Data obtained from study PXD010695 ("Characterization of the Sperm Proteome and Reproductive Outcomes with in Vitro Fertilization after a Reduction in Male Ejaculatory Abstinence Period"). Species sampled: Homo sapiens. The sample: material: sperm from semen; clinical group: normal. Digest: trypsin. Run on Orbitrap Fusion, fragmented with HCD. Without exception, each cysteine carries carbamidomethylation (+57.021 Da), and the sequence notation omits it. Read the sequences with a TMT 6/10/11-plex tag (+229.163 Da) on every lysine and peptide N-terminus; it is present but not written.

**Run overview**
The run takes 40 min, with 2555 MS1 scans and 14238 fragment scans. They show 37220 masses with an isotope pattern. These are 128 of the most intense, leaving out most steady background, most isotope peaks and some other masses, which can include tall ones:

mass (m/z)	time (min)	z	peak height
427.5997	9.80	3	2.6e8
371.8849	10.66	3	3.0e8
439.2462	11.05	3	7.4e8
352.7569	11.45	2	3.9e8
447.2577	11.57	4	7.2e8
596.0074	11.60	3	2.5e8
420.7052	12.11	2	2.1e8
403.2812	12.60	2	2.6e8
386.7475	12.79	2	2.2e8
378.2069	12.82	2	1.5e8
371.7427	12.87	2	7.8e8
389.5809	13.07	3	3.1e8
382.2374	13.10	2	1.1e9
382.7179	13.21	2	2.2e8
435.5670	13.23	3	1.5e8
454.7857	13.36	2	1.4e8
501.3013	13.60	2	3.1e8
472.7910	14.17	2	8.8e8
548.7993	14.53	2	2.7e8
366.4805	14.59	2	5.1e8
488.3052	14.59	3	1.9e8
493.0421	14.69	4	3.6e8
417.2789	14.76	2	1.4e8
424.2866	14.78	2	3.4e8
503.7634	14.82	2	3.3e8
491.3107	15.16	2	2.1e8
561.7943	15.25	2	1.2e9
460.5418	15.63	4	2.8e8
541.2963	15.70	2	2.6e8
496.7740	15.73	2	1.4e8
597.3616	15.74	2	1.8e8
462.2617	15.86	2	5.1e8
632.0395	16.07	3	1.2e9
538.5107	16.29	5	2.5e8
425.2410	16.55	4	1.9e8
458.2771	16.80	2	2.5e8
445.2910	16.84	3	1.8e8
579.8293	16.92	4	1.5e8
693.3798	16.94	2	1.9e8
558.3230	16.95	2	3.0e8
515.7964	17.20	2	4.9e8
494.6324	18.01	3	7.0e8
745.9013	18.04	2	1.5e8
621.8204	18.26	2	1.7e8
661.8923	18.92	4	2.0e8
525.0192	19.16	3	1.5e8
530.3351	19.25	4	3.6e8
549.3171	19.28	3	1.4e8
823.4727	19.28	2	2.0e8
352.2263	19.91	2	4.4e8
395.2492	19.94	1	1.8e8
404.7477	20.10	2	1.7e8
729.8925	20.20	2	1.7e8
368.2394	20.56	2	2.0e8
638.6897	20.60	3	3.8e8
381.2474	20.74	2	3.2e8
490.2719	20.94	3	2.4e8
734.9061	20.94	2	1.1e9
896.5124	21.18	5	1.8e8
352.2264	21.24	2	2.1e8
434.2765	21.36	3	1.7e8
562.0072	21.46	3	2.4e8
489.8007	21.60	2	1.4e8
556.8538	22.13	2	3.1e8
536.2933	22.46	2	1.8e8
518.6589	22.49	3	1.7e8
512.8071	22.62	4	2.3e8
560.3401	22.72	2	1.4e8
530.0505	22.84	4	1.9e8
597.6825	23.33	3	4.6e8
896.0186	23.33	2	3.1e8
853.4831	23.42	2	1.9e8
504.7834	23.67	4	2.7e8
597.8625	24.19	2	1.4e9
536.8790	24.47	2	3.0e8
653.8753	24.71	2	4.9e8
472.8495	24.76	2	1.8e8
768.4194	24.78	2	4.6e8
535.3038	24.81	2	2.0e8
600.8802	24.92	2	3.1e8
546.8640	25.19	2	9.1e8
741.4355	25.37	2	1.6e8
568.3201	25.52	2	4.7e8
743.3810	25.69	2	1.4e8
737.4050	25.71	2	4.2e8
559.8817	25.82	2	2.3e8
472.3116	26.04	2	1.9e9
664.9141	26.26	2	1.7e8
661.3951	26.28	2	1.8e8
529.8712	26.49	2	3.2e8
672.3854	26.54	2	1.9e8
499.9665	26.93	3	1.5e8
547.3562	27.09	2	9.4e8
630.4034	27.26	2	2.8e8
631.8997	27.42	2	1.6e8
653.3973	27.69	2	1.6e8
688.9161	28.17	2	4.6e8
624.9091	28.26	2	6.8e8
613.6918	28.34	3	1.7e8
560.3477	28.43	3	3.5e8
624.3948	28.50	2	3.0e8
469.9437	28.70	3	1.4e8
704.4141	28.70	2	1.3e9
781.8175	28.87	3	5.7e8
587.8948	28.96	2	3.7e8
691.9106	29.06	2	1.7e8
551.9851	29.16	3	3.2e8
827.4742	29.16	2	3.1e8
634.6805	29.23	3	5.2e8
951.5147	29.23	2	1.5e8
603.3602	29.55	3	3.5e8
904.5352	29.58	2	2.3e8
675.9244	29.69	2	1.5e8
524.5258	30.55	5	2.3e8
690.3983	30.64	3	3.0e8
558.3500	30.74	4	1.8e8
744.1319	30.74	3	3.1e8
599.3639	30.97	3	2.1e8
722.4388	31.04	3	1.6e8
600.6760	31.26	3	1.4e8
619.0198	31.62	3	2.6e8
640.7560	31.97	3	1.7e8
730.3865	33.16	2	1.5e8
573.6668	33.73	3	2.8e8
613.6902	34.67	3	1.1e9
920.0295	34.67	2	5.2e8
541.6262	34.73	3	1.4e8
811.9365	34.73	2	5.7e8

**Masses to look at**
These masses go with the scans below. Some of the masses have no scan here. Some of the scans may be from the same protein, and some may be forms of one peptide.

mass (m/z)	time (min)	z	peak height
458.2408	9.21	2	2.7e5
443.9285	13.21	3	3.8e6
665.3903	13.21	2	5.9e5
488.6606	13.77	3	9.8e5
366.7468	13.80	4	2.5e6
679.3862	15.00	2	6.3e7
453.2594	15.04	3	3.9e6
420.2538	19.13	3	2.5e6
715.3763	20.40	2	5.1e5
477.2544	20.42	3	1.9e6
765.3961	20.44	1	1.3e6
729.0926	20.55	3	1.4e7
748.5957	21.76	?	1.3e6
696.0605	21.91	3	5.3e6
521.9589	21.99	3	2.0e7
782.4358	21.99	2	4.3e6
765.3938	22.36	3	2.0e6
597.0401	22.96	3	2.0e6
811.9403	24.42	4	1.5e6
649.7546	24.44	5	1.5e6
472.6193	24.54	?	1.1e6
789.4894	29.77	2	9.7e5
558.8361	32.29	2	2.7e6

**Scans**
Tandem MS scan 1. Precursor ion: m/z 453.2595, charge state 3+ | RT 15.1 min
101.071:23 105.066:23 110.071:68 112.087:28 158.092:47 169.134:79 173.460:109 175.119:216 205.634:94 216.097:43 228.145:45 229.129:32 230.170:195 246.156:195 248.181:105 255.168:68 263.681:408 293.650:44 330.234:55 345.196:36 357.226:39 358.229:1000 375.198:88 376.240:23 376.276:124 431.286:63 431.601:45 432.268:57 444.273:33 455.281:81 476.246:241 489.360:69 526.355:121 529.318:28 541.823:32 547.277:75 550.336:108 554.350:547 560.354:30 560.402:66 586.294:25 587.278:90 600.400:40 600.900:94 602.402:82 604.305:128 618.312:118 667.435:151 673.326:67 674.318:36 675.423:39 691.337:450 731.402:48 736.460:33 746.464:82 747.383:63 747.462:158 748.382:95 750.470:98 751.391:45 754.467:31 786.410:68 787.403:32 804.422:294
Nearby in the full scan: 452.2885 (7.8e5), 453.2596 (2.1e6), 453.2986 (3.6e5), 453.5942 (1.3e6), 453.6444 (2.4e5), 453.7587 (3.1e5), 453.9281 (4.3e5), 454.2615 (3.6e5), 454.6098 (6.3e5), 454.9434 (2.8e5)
Peptide matches:
- QPVLSQTEAR (99%)
Source protein: Proteasome subunit beta type-4 (PSMB4, P28070)
Assigned peaks: 358.229: b1, 554.350: b3, 691.337: y6, 804.422: y7, 476.246: y4, 175.119: y1, 246.156: y2, 230.170: intact tag, 667.435: b4, 604.305: y5, 526.355: a3, 587.278: y5-NH3, 375.198: y3, 455.281: b2, 786.410: y7-H2O, 673.326: y6-H2O, 330.234: a1, 158.092: y1-NH3, 228.145: y2-H2O, 293.650: y5-H2O(2+), 216.097: internal-SQ, 736.460: b5-H2O, 229.129: y2-NH3, 754.467: b5, 112.087: R-NH3 immonium, 586.294: y5-H2O, 101.071: Q immonium

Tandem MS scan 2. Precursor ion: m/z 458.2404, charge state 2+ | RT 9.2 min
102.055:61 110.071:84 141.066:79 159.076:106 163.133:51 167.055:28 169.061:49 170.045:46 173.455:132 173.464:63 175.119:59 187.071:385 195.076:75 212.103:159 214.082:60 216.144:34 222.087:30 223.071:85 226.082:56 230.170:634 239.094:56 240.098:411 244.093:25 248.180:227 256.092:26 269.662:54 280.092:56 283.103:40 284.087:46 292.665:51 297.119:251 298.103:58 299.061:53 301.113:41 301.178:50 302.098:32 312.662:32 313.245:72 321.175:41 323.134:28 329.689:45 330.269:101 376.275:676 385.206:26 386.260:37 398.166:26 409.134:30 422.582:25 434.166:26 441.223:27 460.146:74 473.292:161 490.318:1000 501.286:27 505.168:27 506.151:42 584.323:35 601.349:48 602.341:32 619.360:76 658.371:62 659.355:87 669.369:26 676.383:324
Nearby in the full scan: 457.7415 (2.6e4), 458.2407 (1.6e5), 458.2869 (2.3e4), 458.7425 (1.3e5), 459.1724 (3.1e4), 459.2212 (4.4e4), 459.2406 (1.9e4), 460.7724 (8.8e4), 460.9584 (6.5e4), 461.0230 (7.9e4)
Peptide matches: no confident match

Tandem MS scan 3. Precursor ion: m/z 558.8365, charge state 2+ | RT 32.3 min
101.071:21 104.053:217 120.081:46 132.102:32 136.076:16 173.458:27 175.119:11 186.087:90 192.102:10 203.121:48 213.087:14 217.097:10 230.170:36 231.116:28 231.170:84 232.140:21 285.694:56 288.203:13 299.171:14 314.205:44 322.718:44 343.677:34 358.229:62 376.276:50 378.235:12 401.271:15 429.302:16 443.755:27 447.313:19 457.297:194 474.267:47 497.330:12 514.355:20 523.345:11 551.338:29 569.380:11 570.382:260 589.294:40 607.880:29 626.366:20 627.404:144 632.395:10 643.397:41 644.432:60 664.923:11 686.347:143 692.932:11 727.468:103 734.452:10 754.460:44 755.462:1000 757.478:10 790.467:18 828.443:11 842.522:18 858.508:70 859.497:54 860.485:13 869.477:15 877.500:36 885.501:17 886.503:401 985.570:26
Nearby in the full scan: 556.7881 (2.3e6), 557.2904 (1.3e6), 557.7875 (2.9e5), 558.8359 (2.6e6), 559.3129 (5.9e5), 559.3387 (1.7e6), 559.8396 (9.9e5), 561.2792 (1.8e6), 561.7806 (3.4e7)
Peptide matches:
- QVLGQMVI (99%)
Source protein: Proteasome subunit beta type-4 (PSMB4, P28070)
Assigned peaks: 755.462: b5, 886.503: b6, 570.382: b3, 104.053: M immonium, 457.297: b2, 627.404: b4, 727.468: a5, 186.087: internal-GQ, 231.170: y2, 858.508: a6, 358.229: b1, 203.121: internal-MV-CO, 230.170: intact tag, 132.102: y1, 231.116: internal-MV, 985.570: b7, 101.071: Q immonium, 429.302: a2, 869.477: b6-NH3, 299.171: internal-LGQ

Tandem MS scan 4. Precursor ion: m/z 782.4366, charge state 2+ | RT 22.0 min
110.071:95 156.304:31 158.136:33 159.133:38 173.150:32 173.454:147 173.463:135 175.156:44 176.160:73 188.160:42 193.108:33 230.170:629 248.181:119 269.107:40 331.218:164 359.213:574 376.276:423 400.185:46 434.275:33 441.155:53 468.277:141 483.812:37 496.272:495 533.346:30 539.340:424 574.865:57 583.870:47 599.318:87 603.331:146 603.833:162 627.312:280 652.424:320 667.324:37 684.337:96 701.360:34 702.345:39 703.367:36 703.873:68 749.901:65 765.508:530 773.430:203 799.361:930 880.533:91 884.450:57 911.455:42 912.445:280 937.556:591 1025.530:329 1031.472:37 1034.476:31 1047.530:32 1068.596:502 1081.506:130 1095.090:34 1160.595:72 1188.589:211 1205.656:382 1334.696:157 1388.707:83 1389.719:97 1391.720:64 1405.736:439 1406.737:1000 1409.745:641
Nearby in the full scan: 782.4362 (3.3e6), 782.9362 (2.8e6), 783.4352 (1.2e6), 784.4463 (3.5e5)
Peptide matches:
- EHMGDILYK (99%)
Source protein: V-type proton ATPase catalytic subunit A (ATP6V1A, P38606)
Assigned peaks: 799.361: b5, 230.170: intact tag, 937.556: y6, 359.213: b1, 765.508: y4, 1068.596: y7, 496.272: b2, 539.340: y2, 376.276: y1, 1205.656: y8, 1025.530: b7, 652.424: y3, 627.312: b3, 912.445: b6, 1188.589: b8, 773.430: prec-H2O(2+), 331.218: a1, 603.833: y8(2+) 13C, 603.331: y8(2+), 468.277: a2, 684.337: b4, 110.071: H immonium, 880.533: y5, 599.318: a3, 1160.595: a8, 884.450: a6, 441.155: internal-HMGD, 400.185: b5(2+), 269.107: internal-HM

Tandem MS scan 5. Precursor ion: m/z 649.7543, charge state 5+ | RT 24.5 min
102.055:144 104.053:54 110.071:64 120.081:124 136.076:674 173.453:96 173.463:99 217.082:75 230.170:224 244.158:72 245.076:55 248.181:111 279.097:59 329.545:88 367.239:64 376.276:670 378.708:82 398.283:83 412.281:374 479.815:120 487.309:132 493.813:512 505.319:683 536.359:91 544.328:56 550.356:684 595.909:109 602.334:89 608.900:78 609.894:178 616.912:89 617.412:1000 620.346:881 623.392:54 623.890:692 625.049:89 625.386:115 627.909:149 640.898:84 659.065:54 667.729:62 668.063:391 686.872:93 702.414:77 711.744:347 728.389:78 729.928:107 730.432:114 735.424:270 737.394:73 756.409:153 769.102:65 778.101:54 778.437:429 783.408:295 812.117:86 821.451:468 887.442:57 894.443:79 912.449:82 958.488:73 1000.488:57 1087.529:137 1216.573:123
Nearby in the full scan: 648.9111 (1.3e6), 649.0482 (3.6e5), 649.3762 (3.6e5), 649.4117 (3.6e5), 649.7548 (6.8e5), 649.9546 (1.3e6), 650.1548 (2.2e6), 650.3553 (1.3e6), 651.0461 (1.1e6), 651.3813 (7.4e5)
Peptide matches:
- KVHYLFPDGKEMAEEYDEK (99%)
Source protein: Protein DPCD (DPCD, Q9BVM2)
Assigned peaks: 620.346: y3, 623.890: b6(2+), 550.356: b5(2+), 505.319: y2, 136.076: Y immonium, 376.276: y1, 493.813: b4(2+), 821.451: b15(3+), 778.437: b14(3+), 668.063: b11(3+), 412.281: b3(2+), 711.744: b12(3+), 783.408: y4, 735.424: b13(3+), 230.170: intact tag, 756.409: internal-PDGKE, 102.055: E immonium, 487.309: y2-H2O, 120.081: F immonium, 625.386: b10(3+) 13C, 730.432: b8(2+) 13C, 729.928: b8(2+), 602.334: y3-H2O, 625.049: b10(3+), 329.545: b4(3+), 912.449: y5, 894.443: y5-H2O, 217.082: internal-DE-CO, 244.158: y2-H2O(2+), 367.239: b5(3+), 110.071: H immonium, 279.097: internal-YD, 544.328: internal-GKE, 245.076: internal-DE, 104.053: M immonium

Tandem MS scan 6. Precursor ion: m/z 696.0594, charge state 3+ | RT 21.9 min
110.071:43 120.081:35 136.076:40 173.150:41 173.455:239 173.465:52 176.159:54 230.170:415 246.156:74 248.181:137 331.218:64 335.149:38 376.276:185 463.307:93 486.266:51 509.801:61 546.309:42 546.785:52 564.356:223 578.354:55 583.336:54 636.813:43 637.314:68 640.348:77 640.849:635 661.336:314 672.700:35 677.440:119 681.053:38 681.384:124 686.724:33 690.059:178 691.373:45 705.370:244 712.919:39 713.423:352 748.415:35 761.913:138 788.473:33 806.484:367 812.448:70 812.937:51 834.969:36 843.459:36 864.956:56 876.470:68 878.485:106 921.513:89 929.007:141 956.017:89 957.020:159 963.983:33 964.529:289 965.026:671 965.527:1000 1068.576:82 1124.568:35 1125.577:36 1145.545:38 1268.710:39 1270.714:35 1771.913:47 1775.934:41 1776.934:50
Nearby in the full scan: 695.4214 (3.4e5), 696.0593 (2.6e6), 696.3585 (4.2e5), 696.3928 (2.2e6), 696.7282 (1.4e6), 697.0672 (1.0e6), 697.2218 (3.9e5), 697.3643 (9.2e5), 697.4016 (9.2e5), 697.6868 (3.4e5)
Peptide matches:
- TSQDKFDEITSK (99%)
Source protein: Dynein regulatory complex protein 1 (DRC1, Q96MC2)
Assigned peaks: 640.849: b7(2+), 230.170: intact tag, 806.484: y5, 713.423: y8(2+), 661.336: b4, 705.370: b8(2+), 564.356: y3, 376.276: y1, 690.059: prec-H2O(3+), 761.913: b9(2+), 677.440: y4, 878.485: y11(2+), 463.307: y2, 921.513: y6, 1068.576: y7, 331.218: b1, 509.801: b5(2+), 583.336: b6(2+), 546.309: b3, 834.969: y10(2+), 120.081: F immonium, 788.473: y5-H2O

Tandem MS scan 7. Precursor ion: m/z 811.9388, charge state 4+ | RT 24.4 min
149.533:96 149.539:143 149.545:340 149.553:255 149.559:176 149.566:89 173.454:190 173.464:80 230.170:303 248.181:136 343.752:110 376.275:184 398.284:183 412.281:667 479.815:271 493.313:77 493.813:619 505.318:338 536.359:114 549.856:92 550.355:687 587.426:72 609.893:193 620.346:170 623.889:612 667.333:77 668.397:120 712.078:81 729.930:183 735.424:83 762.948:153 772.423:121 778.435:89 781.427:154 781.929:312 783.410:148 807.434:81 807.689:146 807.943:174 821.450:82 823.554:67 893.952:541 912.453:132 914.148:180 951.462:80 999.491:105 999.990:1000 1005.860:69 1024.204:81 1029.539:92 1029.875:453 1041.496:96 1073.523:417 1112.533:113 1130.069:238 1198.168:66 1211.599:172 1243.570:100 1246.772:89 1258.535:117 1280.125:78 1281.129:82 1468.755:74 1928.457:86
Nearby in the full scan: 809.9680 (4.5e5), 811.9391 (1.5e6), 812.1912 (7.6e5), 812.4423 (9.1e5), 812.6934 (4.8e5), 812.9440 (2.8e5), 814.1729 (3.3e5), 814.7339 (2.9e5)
The same neutral mass as scan 5, in a different charge state and at about the same time. Shared peaks include that scan's b13(3+), b14(3+), b15(3+), y1, y2, y3, y4 and y5.
Peptide matches:
- KVHYLFPDGKEMAEEYDEK (99%)
Source protein: Protein DPCD (DPCD, Q9BVM2)
Assigned peaks: 999.990: y13(2+), 550.355: b5(2+), 412.281: b3(2+), 493.813: b4(2+), 623.889: b6(2+), 893.952: y11(2+), 1073.523: y14(2+), 505.318: y2, 230.170: intact tag, 1130.069: y15(2+), 376.275: y1, 729.930: b8(2+), 914.148: b17(3+), 807.943: prec-NH3(4+) 13C, 1211.599: y16(2+), 620.346: y3, 783.410: y4, 807.689: prec-NH3(4+), 912.453: y5, 1112.533: y7, 343.752: b2(2+), 1243.570: y8, 1041.496: y6, 1246.772: b6, 778.435: b14(3+), 735.424: b13(3+), 821.450: b15(3+), 807.434: prec-H2O(4+), 951.462: y12(2+), 1280.125: y17(2+), 587.426: b1, 823.554: b3

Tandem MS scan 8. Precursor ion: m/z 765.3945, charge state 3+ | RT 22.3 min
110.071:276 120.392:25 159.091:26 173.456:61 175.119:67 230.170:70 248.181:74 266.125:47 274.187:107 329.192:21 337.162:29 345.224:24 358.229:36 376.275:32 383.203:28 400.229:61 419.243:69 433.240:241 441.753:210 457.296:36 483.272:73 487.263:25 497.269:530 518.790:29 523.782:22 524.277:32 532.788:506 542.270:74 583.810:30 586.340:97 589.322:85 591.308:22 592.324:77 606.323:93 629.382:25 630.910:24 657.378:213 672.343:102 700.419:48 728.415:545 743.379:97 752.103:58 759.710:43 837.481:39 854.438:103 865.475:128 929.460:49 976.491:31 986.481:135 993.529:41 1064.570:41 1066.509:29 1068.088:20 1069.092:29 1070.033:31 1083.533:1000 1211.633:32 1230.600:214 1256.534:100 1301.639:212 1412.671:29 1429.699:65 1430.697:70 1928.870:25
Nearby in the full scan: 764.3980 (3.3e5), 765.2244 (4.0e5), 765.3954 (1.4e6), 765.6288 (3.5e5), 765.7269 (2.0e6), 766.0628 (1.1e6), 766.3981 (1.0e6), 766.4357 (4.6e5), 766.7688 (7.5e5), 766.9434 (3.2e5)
Peptide matches:
- GAVEAAHQAFPGWAGQSPGAR (99%)
Source protein: Aldehyde dehydrogenase family 16 member A1 (ALDH16A1, Q8IZ83)
Assigned peaks: 1083.533: y11, 728.415: b6, 497.269: b8(2+), 532.788: b9(2+), 110.071: H immonium, 433.240: b7(2+), 1230.600: y12, 657.378: b5, 1301.639: y13, 986.481: y10, 865.475: b7, 672.343: y7, 586.340: b4, 743.379: y8, 606.323: b10(2+), 542.270: y11(2+), 230.170: intact tag, 1430.697: y14 13C, 175.119: y1, 1429.699: y14, 400.229: y4, 929.460: y9, 700.419: a6, 266.125: internal-HQ, 759.710: prec-NH3(3+), 1064.570: b9, 993.529: b8, 837.481: a7, 457.296: b3, 358.229: b2, 524.277: b9-NH3(2+), 1211.633: b10, 1066.509: y11-NH3, 337.162: internal-AHQ, 1412.671: y14-NH3, 383.203: y4-NH3, 159.091: W immonium, 487.263: y5, 629.382: a5, 523.782: b9-H2O(2+)

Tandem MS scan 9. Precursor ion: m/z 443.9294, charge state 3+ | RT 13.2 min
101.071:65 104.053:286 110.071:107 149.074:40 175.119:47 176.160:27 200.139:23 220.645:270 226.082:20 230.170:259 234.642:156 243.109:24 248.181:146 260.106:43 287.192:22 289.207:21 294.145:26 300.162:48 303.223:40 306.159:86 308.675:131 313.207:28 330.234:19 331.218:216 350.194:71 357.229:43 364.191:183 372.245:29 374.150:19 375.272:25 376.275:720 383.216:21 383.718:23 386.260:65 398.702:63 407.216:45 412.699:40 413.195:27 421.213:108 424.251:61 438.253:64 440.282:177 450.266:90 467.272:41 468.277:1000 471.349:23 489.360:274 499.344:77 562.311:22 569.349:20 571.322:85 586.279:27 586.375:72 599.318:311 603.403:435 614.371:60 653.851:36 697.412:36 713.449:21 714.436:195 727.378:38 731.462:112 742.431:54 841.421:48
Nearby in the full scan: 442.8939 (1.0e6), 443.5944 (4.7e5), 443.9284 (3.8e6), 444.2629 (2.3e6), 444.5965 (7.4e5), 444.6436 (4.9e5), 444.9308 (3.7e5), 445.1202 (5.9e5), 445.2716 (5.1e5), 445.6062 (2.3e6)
Peptide matches:
- THMQNIK (99%)
Source protein: Septin-9 (SEPTIN9, Q9UHD8)
Assigned peaks: 468.277: b2, 376.275: y1, 603.403: y3, 599.318: b3, 104.053: M immonium, 489.360: y2, 230.170: intact tag, 331.218: b1, 714.436: y4-NH3, 364.191: b4(2+), 440.282: a2, 234.642: b2(2+), 731.462: y4, 421.213: b5(2+), 110.071: H immonium, 450.266: b2-H2O, 571.322: a3, 586.375: y3-NH3, 101.071: Q immonium, 438.253: prec-NH3(3+), 300.162: b3(2+), 841.421: b5, 260.106: internal-MQ, 412.699: b5-NH3(2+), 303.223: a1, 727.378: b4, 243.109: internal-QN, 471.349: y2-H2O, 713.449: y4-H2O, 374.150: internal-MQN

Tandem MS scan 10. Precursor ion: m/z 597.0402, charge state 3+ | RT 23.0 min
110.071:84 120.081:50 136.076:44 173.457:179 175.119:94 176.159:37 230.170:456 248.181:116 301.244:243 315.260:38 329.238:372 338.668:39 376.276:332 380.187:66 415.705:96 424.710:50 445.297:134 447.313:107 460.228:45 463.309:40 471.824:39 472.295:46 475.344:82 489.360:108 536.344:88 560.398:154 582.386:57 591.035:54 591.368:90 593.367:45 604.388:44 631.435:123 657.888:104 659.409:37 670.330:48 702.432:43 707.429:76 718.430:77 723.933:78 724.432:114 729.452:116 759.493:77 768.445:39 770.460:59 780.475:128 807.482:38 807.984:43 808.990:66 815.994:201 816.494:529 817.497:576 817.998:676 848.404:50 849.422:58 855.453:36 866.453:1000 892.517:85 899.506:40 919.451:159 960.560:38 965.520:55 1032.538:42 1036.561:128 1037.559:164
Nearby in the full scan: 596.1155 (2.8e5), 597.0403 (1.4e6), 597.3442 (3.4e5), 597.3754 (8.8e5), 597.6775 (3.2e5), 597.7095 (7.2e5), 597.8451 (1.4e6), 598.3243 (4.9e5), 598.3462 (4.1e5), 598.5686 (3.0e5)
Peptide matches:
- IEKLENEVK (99%)
Source protein: Dynein regulatory complex protein 1 (DRC1, Q96MC2)
Assigned peaks: 230.170: intact tag, 376.276: y1, 724.432: y8(2+) 13C, 657.888: b7(2+), 591.368: prec-NH3(3+), 536.344: b5(2+), 475.344: y2, 723.933: y8(2+), 718.430: y4, 707.429: b8(2+), 591.035: prec-H2O(3+), 472.295: b2, 593.367: b6(2+), 604.388: y3, 463.309: b4-NH3(2+), 471.824: b4(2+), 960.560: y6, 315.260: a1, 659.409: y7(2+)
Probable co-eluting peptide: VPVGFYQR, 2+, precursor 597.85. Ions: 175.119: y1, 582.386: b4, 670.330: y5, 729.452: b5, 866.453: y7, 892.517: b6

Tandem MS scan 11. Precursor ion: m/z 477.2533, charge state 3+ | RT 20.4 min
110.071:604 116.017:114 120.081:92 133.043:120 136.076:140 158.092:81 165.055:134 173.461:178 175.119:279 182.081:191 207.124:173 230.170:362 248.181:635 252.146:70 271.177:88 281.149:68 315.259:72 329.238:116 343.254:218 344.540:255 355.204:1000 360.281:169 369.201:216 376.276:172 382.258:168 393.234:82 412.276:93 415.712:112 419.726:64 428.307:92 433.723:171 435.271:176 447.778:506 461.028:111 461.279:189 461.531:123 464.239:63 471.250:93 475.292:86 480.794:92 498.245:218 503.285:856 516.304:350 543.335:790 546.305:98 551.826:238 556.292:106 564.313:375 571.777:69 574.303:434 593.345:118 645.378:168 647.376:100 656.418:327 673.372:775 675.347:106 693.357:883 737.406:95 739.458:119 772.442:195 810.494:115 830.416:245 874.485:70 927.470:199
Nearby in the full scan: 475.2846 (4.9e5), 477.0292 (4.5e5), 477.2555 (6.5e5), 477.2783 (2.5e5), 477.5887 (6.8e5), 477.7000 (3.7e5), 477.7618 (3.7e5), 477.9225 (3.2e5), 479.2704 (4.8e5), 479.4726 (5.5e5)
Peptide matches:
- LCPHEEFLR (99%)
Source protein: Caspase-4 (CASP4, P49662)
Assigned peaks: 693.357: y5, 503.285: b2, 110.071: H immonium, 564.313: y4, 230.170: intact tag, 175.119: y1, 830.416: y6, 343.254: b1, 498.245: b6(2+), 369.201: b4(2+), 927.470: y7, 435.271: y3, 433.723: b5(2+), 133.043: C(cam) immonium, 415.712: y6(2+), 675.347: y5-H2O, 546.305: y4-H2O, 471.250: prec-H2O(3+), 120.081: F immonium, 271.177: y2-NH3, 475.292: a2, 158.092: y1-NH3, 315.259: a1, 571.777: b7(2+), 464.239: y7(2+)

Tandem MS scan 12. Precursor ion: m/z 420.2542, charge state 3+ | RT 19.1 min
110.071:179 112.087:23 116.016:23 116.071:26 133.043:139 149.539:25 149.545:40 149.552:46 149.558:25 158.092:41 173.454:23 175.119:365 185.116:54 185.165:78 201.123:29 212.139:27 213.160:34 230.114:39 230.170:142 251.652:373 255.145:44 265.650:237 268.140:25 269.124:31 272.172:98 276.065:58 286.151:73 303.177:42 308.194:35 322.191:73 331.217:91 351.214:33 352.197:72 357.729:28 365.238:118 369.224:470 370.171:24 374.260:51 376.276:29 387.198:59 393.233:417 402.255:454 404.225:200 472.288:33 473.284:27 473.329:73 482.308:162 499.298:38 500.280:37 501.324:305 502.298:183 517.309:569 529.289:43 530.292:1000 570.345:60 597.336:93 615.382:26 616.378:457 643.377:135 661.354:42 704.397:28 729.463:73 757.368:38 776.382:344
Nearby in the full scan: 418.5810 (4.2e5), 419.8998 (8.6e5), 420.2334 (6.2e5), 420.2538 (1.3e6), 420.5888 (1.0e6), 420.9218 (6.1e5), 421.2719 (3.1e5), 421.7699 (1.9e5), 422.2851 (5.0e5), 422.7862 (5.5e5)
Peptide matches:
- YHLVLTQR (99%)
Source protein: Dynein regulatory complex protein 1 (DRC1, Q96MC2)
Assigned peaks: 530.292: b2, 517.309: y4, 616.378: y5, 393.233: b1, 175.119: y1, 265.650: b2(2+), 404.225: y3, 502.298: a2, 110.071: H immonium, 230.170: intact tag, 643.377: b3, 365.238: y6(2+), 185.165: internal-LV-CO, 729.463: y6, 286.151: y2-NH3, 322.191: b3(2+), 387.198: y3-NH3, 303.177: y2, 158.092: y1-NH3, 230.114: internal-TQ, 499.298: y4-H2O, 500.280: y4-NH3, 213.160: internal-LV, 615.382: a3, 112.087: R-NH3 immonium
Probable co-eluting peptide: TAVCDIPPR, 3+, precursor 419.90. Ions: 272.172: y2, 369.224: y3, 402.255: b2, 482.308: y4, 501.324: b3, 597.336: y5, 661.354: b4, 757.368: y6, 776.382: b5

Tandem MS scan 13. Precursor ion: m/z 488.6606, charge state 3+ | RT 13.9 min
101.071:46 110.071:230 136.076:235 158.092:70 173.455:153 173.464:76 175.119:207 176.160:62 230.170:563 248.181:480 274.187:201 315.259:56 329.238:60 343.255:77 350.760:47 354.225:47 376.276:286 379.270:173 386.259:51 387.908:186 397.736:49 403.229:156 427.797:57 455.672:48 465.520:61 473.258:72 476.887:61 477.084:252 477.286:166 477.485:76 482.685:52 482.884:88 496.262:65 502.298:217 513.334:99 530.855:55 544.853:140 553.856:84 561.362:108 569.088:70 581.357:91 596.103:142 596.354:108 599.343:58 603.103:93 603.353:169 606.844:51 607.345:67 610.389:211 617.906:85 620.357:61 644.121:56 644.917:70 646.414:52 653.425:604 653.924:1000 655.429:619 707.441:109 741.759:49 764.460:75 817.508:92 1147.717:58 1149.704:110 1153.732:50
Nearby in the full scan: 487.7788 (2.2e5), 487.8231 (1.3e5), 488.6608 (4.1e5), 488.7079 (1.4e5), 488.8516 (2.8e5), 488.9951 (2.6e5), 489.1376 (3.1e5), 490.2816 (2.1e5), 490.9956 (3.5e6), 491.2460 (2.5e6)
Peptide matches:
- LKGPPHK (99%)
Source protein: 4'-phosphopantetheine phosphatase (PANK4, Q9NVE7)
Assigned peaks: 230.170: intact tag, 376.276: y1, 110.071: H immonium, 610.389: y3, 379.270: b3(2+), 544.853: b6(2+), 707.441: y4, 561.362: y6(2+), 513.334: y2, 343.255: b1, 764.460: y5, 427.797: b4(2+), 315.259: a1, 354.225: y4(2+), 350.760: b2(2+)

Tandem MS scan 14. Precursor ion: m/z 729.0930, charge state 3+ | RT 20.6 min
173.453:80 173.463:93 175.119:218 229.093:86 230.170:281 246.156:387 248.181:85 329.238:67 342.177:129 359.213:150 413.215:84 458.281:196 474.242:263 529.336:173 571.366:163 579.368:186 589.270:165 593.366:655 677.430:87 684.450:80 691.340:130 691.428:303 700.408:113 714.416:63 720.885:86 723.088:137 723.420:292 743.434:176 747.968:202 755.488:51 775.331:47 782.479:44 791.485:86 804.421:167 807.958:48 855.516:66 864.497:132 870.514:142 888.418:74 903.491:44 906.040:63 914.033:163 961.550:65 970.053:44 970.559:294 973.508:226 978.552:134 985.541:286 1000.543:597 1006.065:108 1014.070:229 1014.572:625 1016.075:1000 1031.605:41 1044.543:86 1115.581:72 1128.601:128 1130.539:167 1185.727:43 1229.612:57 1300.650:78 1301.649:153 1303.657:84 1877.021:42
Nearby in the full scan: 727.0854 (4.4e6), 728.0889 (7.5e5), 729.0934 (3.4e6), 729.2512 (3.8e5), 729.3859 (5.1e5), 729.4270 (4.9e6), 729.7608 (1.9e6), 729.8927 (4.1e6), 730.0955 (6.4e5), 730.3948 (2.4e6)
Against scan 1, this peptide measures about 827.50 Da heavier. Shared peaks include that scan's y1, y2, y6 and y7. Shifted by that mass: that scan's b1 to 1185.727 (b6 here).
Peptide matches:
- EVLEKQPVLSQTEAR (99%)
Source protein: Proteasome subunit beta type-4 (PSMB4, P28070)
Assigned peaks: 593.366: b6(2+), 1000.543: y9, 246.156: y2, 691.428: b8(2+), 970.559: b13(2+), 723.420: prec-NH3(3+), 230.170: intact tag, 175.119: y1, 747.968: b9(2+), 458.281: b2, 743.434: y11(2+), 529.336: b5(2+), 804.421: y7, 571.366: b3, 914.033: y14(2+), 359.213: b1, 723.088: prec-H2O(3+), 864.497: y13(2+), 691.340: y6, 1128.601: y10, 700.408: b4, 791.485: b10(2+), 855.516: b11(2+), 961.550: b13-H2O(2+), 906.040: b12(2+), 807.958: y12(2+), 903.491: y8, 782.479: b10-H2O(2+), 1185.727: b6

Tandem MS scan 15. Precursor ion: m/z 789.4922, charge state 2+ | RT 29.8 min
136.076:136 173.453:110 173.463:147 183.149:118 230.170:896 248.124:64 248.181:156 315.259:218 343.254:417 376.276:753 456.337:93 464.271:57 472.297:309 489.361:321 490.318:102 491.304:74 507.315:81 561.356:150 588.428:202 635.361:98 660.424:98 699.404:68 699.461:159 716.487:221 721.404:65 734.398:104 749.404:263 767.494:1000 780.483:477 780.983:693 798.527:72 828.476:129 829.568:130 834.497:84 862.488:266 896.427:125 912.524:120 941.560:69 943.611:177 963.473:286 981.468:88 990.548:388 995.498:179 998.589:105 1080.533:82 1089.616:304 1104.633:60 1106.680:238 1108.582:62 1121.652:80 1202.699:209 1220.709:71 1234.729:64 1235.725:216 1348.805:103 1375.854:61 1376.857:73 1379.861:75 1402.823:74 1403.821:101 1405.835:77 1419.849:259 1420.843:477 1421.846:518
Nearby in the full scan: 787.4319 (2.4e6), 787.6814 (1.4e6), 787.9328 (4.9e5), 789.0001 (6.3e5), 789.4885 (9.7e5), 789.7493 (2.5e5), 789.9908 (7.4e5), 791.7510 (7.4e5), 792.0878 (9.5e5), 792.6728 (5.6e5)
Peptide matches:
- LEYNLQVLK (90%)
Source protein: Dynein regulatory complex protein 1 (DRC1, Q96MC2)
Assigned peaks: 230.170: intact tag, 376.276: y1, 780.983: prec-H2O(2+) 13C, 780.483: prec-H2O(2+), 343.254: b1, 990.548: b6, 489.361: y2, 472.297: b2, 1089.616: b7, 862.488: b5, 749.404: b4, 1106.680: y7, 716.487: y4, 315.259: a1, 1235.725: y8, 1202.699: b8, 588.428: y3, 943.611: y6, 699.461: y4-NH3, 136.076: Y immonium, 829.568: y5, 635.361: b3, 834.497: a5, 721.404: a4

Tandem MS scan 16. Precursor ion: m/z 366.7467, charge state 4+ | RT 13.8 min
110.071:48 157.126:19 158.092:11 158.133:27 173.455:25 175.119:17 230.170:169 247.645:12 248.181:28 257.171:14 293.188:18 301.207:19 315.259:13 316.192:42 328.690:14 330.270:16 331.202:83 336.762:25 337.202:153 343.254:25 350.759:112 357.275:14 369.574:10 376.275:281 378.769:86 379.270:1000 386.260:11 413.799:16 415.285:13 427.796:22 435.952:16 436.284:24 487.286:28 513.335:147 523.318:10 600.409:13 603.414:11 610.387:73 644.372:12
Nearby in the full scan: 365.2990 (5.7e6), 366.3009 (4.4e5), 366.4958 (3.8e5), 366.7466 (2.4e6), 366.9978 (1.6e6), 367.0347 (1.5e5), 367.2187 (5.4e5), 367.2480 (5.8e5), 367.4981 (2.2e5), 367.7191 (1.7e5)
Same neutral mass as scan 13, in a different charge state and at about the same time. Shared peaks include scan 13's b1, b2(2+), b3(2+), b4(2+), y1, y2 and y3.
Peptide matches:
- LKGPPHK (99%)
Source protein: 4'-phosphopantetheine phosphatase (PANK4, Q9NVE7)
Assigned peaks: 379.270: b3(2+), 376.275: y1, 230.170: intact tag, 513.335: y2, 350.759: b2(2+), 610.387: y3, 110.071: H immonium, 343.254: b1, 427.796: b4(2+), 257.171: y2(2+), 315.259: a1, 415.285: internal-KG

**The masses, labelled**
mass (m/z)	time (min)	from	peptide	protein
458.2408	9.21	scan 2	unassigned	-
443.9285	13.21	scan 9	THMQNIK	SEPTIN9
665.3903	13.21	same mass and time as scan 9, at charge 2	THMQNIK	SEPTIN9
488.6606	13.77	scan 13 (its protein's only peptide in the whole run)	LKGPPHK	PANK4 (rests on one peptide)
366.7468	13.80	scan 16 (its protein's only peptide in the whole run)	LKGPPHK	PANK4 (rests on one peptide)
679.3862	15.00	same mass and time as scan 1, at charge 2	QPVLSQTEAR	PSMB4
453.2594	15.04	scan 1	QPVLSQTEAR	PSMB4
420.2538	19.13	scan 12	YHLVLTQR	DRC1
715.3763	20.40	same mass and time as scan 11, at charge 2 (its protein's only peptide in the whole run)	LCPHEEFLR	CASP4 (rests on one peptide)
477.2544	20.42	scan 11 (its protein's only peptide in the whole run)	LCPHEEFLR	CASP4 (rests on one peptide)
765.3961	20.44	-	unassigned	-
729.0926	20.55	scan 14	EVLEKQPVLSQTEAR	PSMB4
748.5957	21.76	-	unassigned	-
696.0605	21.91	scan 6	TSQDKFDEITSK	DRC1
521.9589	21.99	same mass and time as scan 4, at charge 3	EHMGDILYK	ATP6V1A
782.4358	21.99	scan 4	EHMGDILYK	ATP6V1A
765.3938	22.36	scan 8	GAVEAAHQAFPGWAGQSPGAR	ALDH16A1
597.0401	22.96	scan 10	IEKLENEVK	DRC1
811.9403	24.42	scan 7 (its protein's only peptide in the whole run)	KVHYLFPDGKEMAEEYDEK	DPCD (rests on one peptide)
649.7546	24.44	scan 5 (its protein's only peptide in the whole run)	KVHYLFPDGKEMAEEYDEK	DPCD (rests on one peptide)
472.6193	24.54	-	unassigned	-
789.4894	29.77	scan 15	LEYNLQVLK	DRC1
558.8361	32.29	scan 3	QVLGQMVI	PSMB4

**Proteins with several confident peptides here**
- Scans 1, 3 and 14: 3 peptides of Proteasome subunit beta type-4 (PSMB4, P28070). These scans cover residues 110-117 and 197-211 of its 264 residues.
- Scans 6, 10, 12 and 15: 4 peptides of Dynein regulatory complex protein 1 (DRC1, Q96MC2). These scans cover residues 120-140, 316-324 and 687-694 of its 740 residues.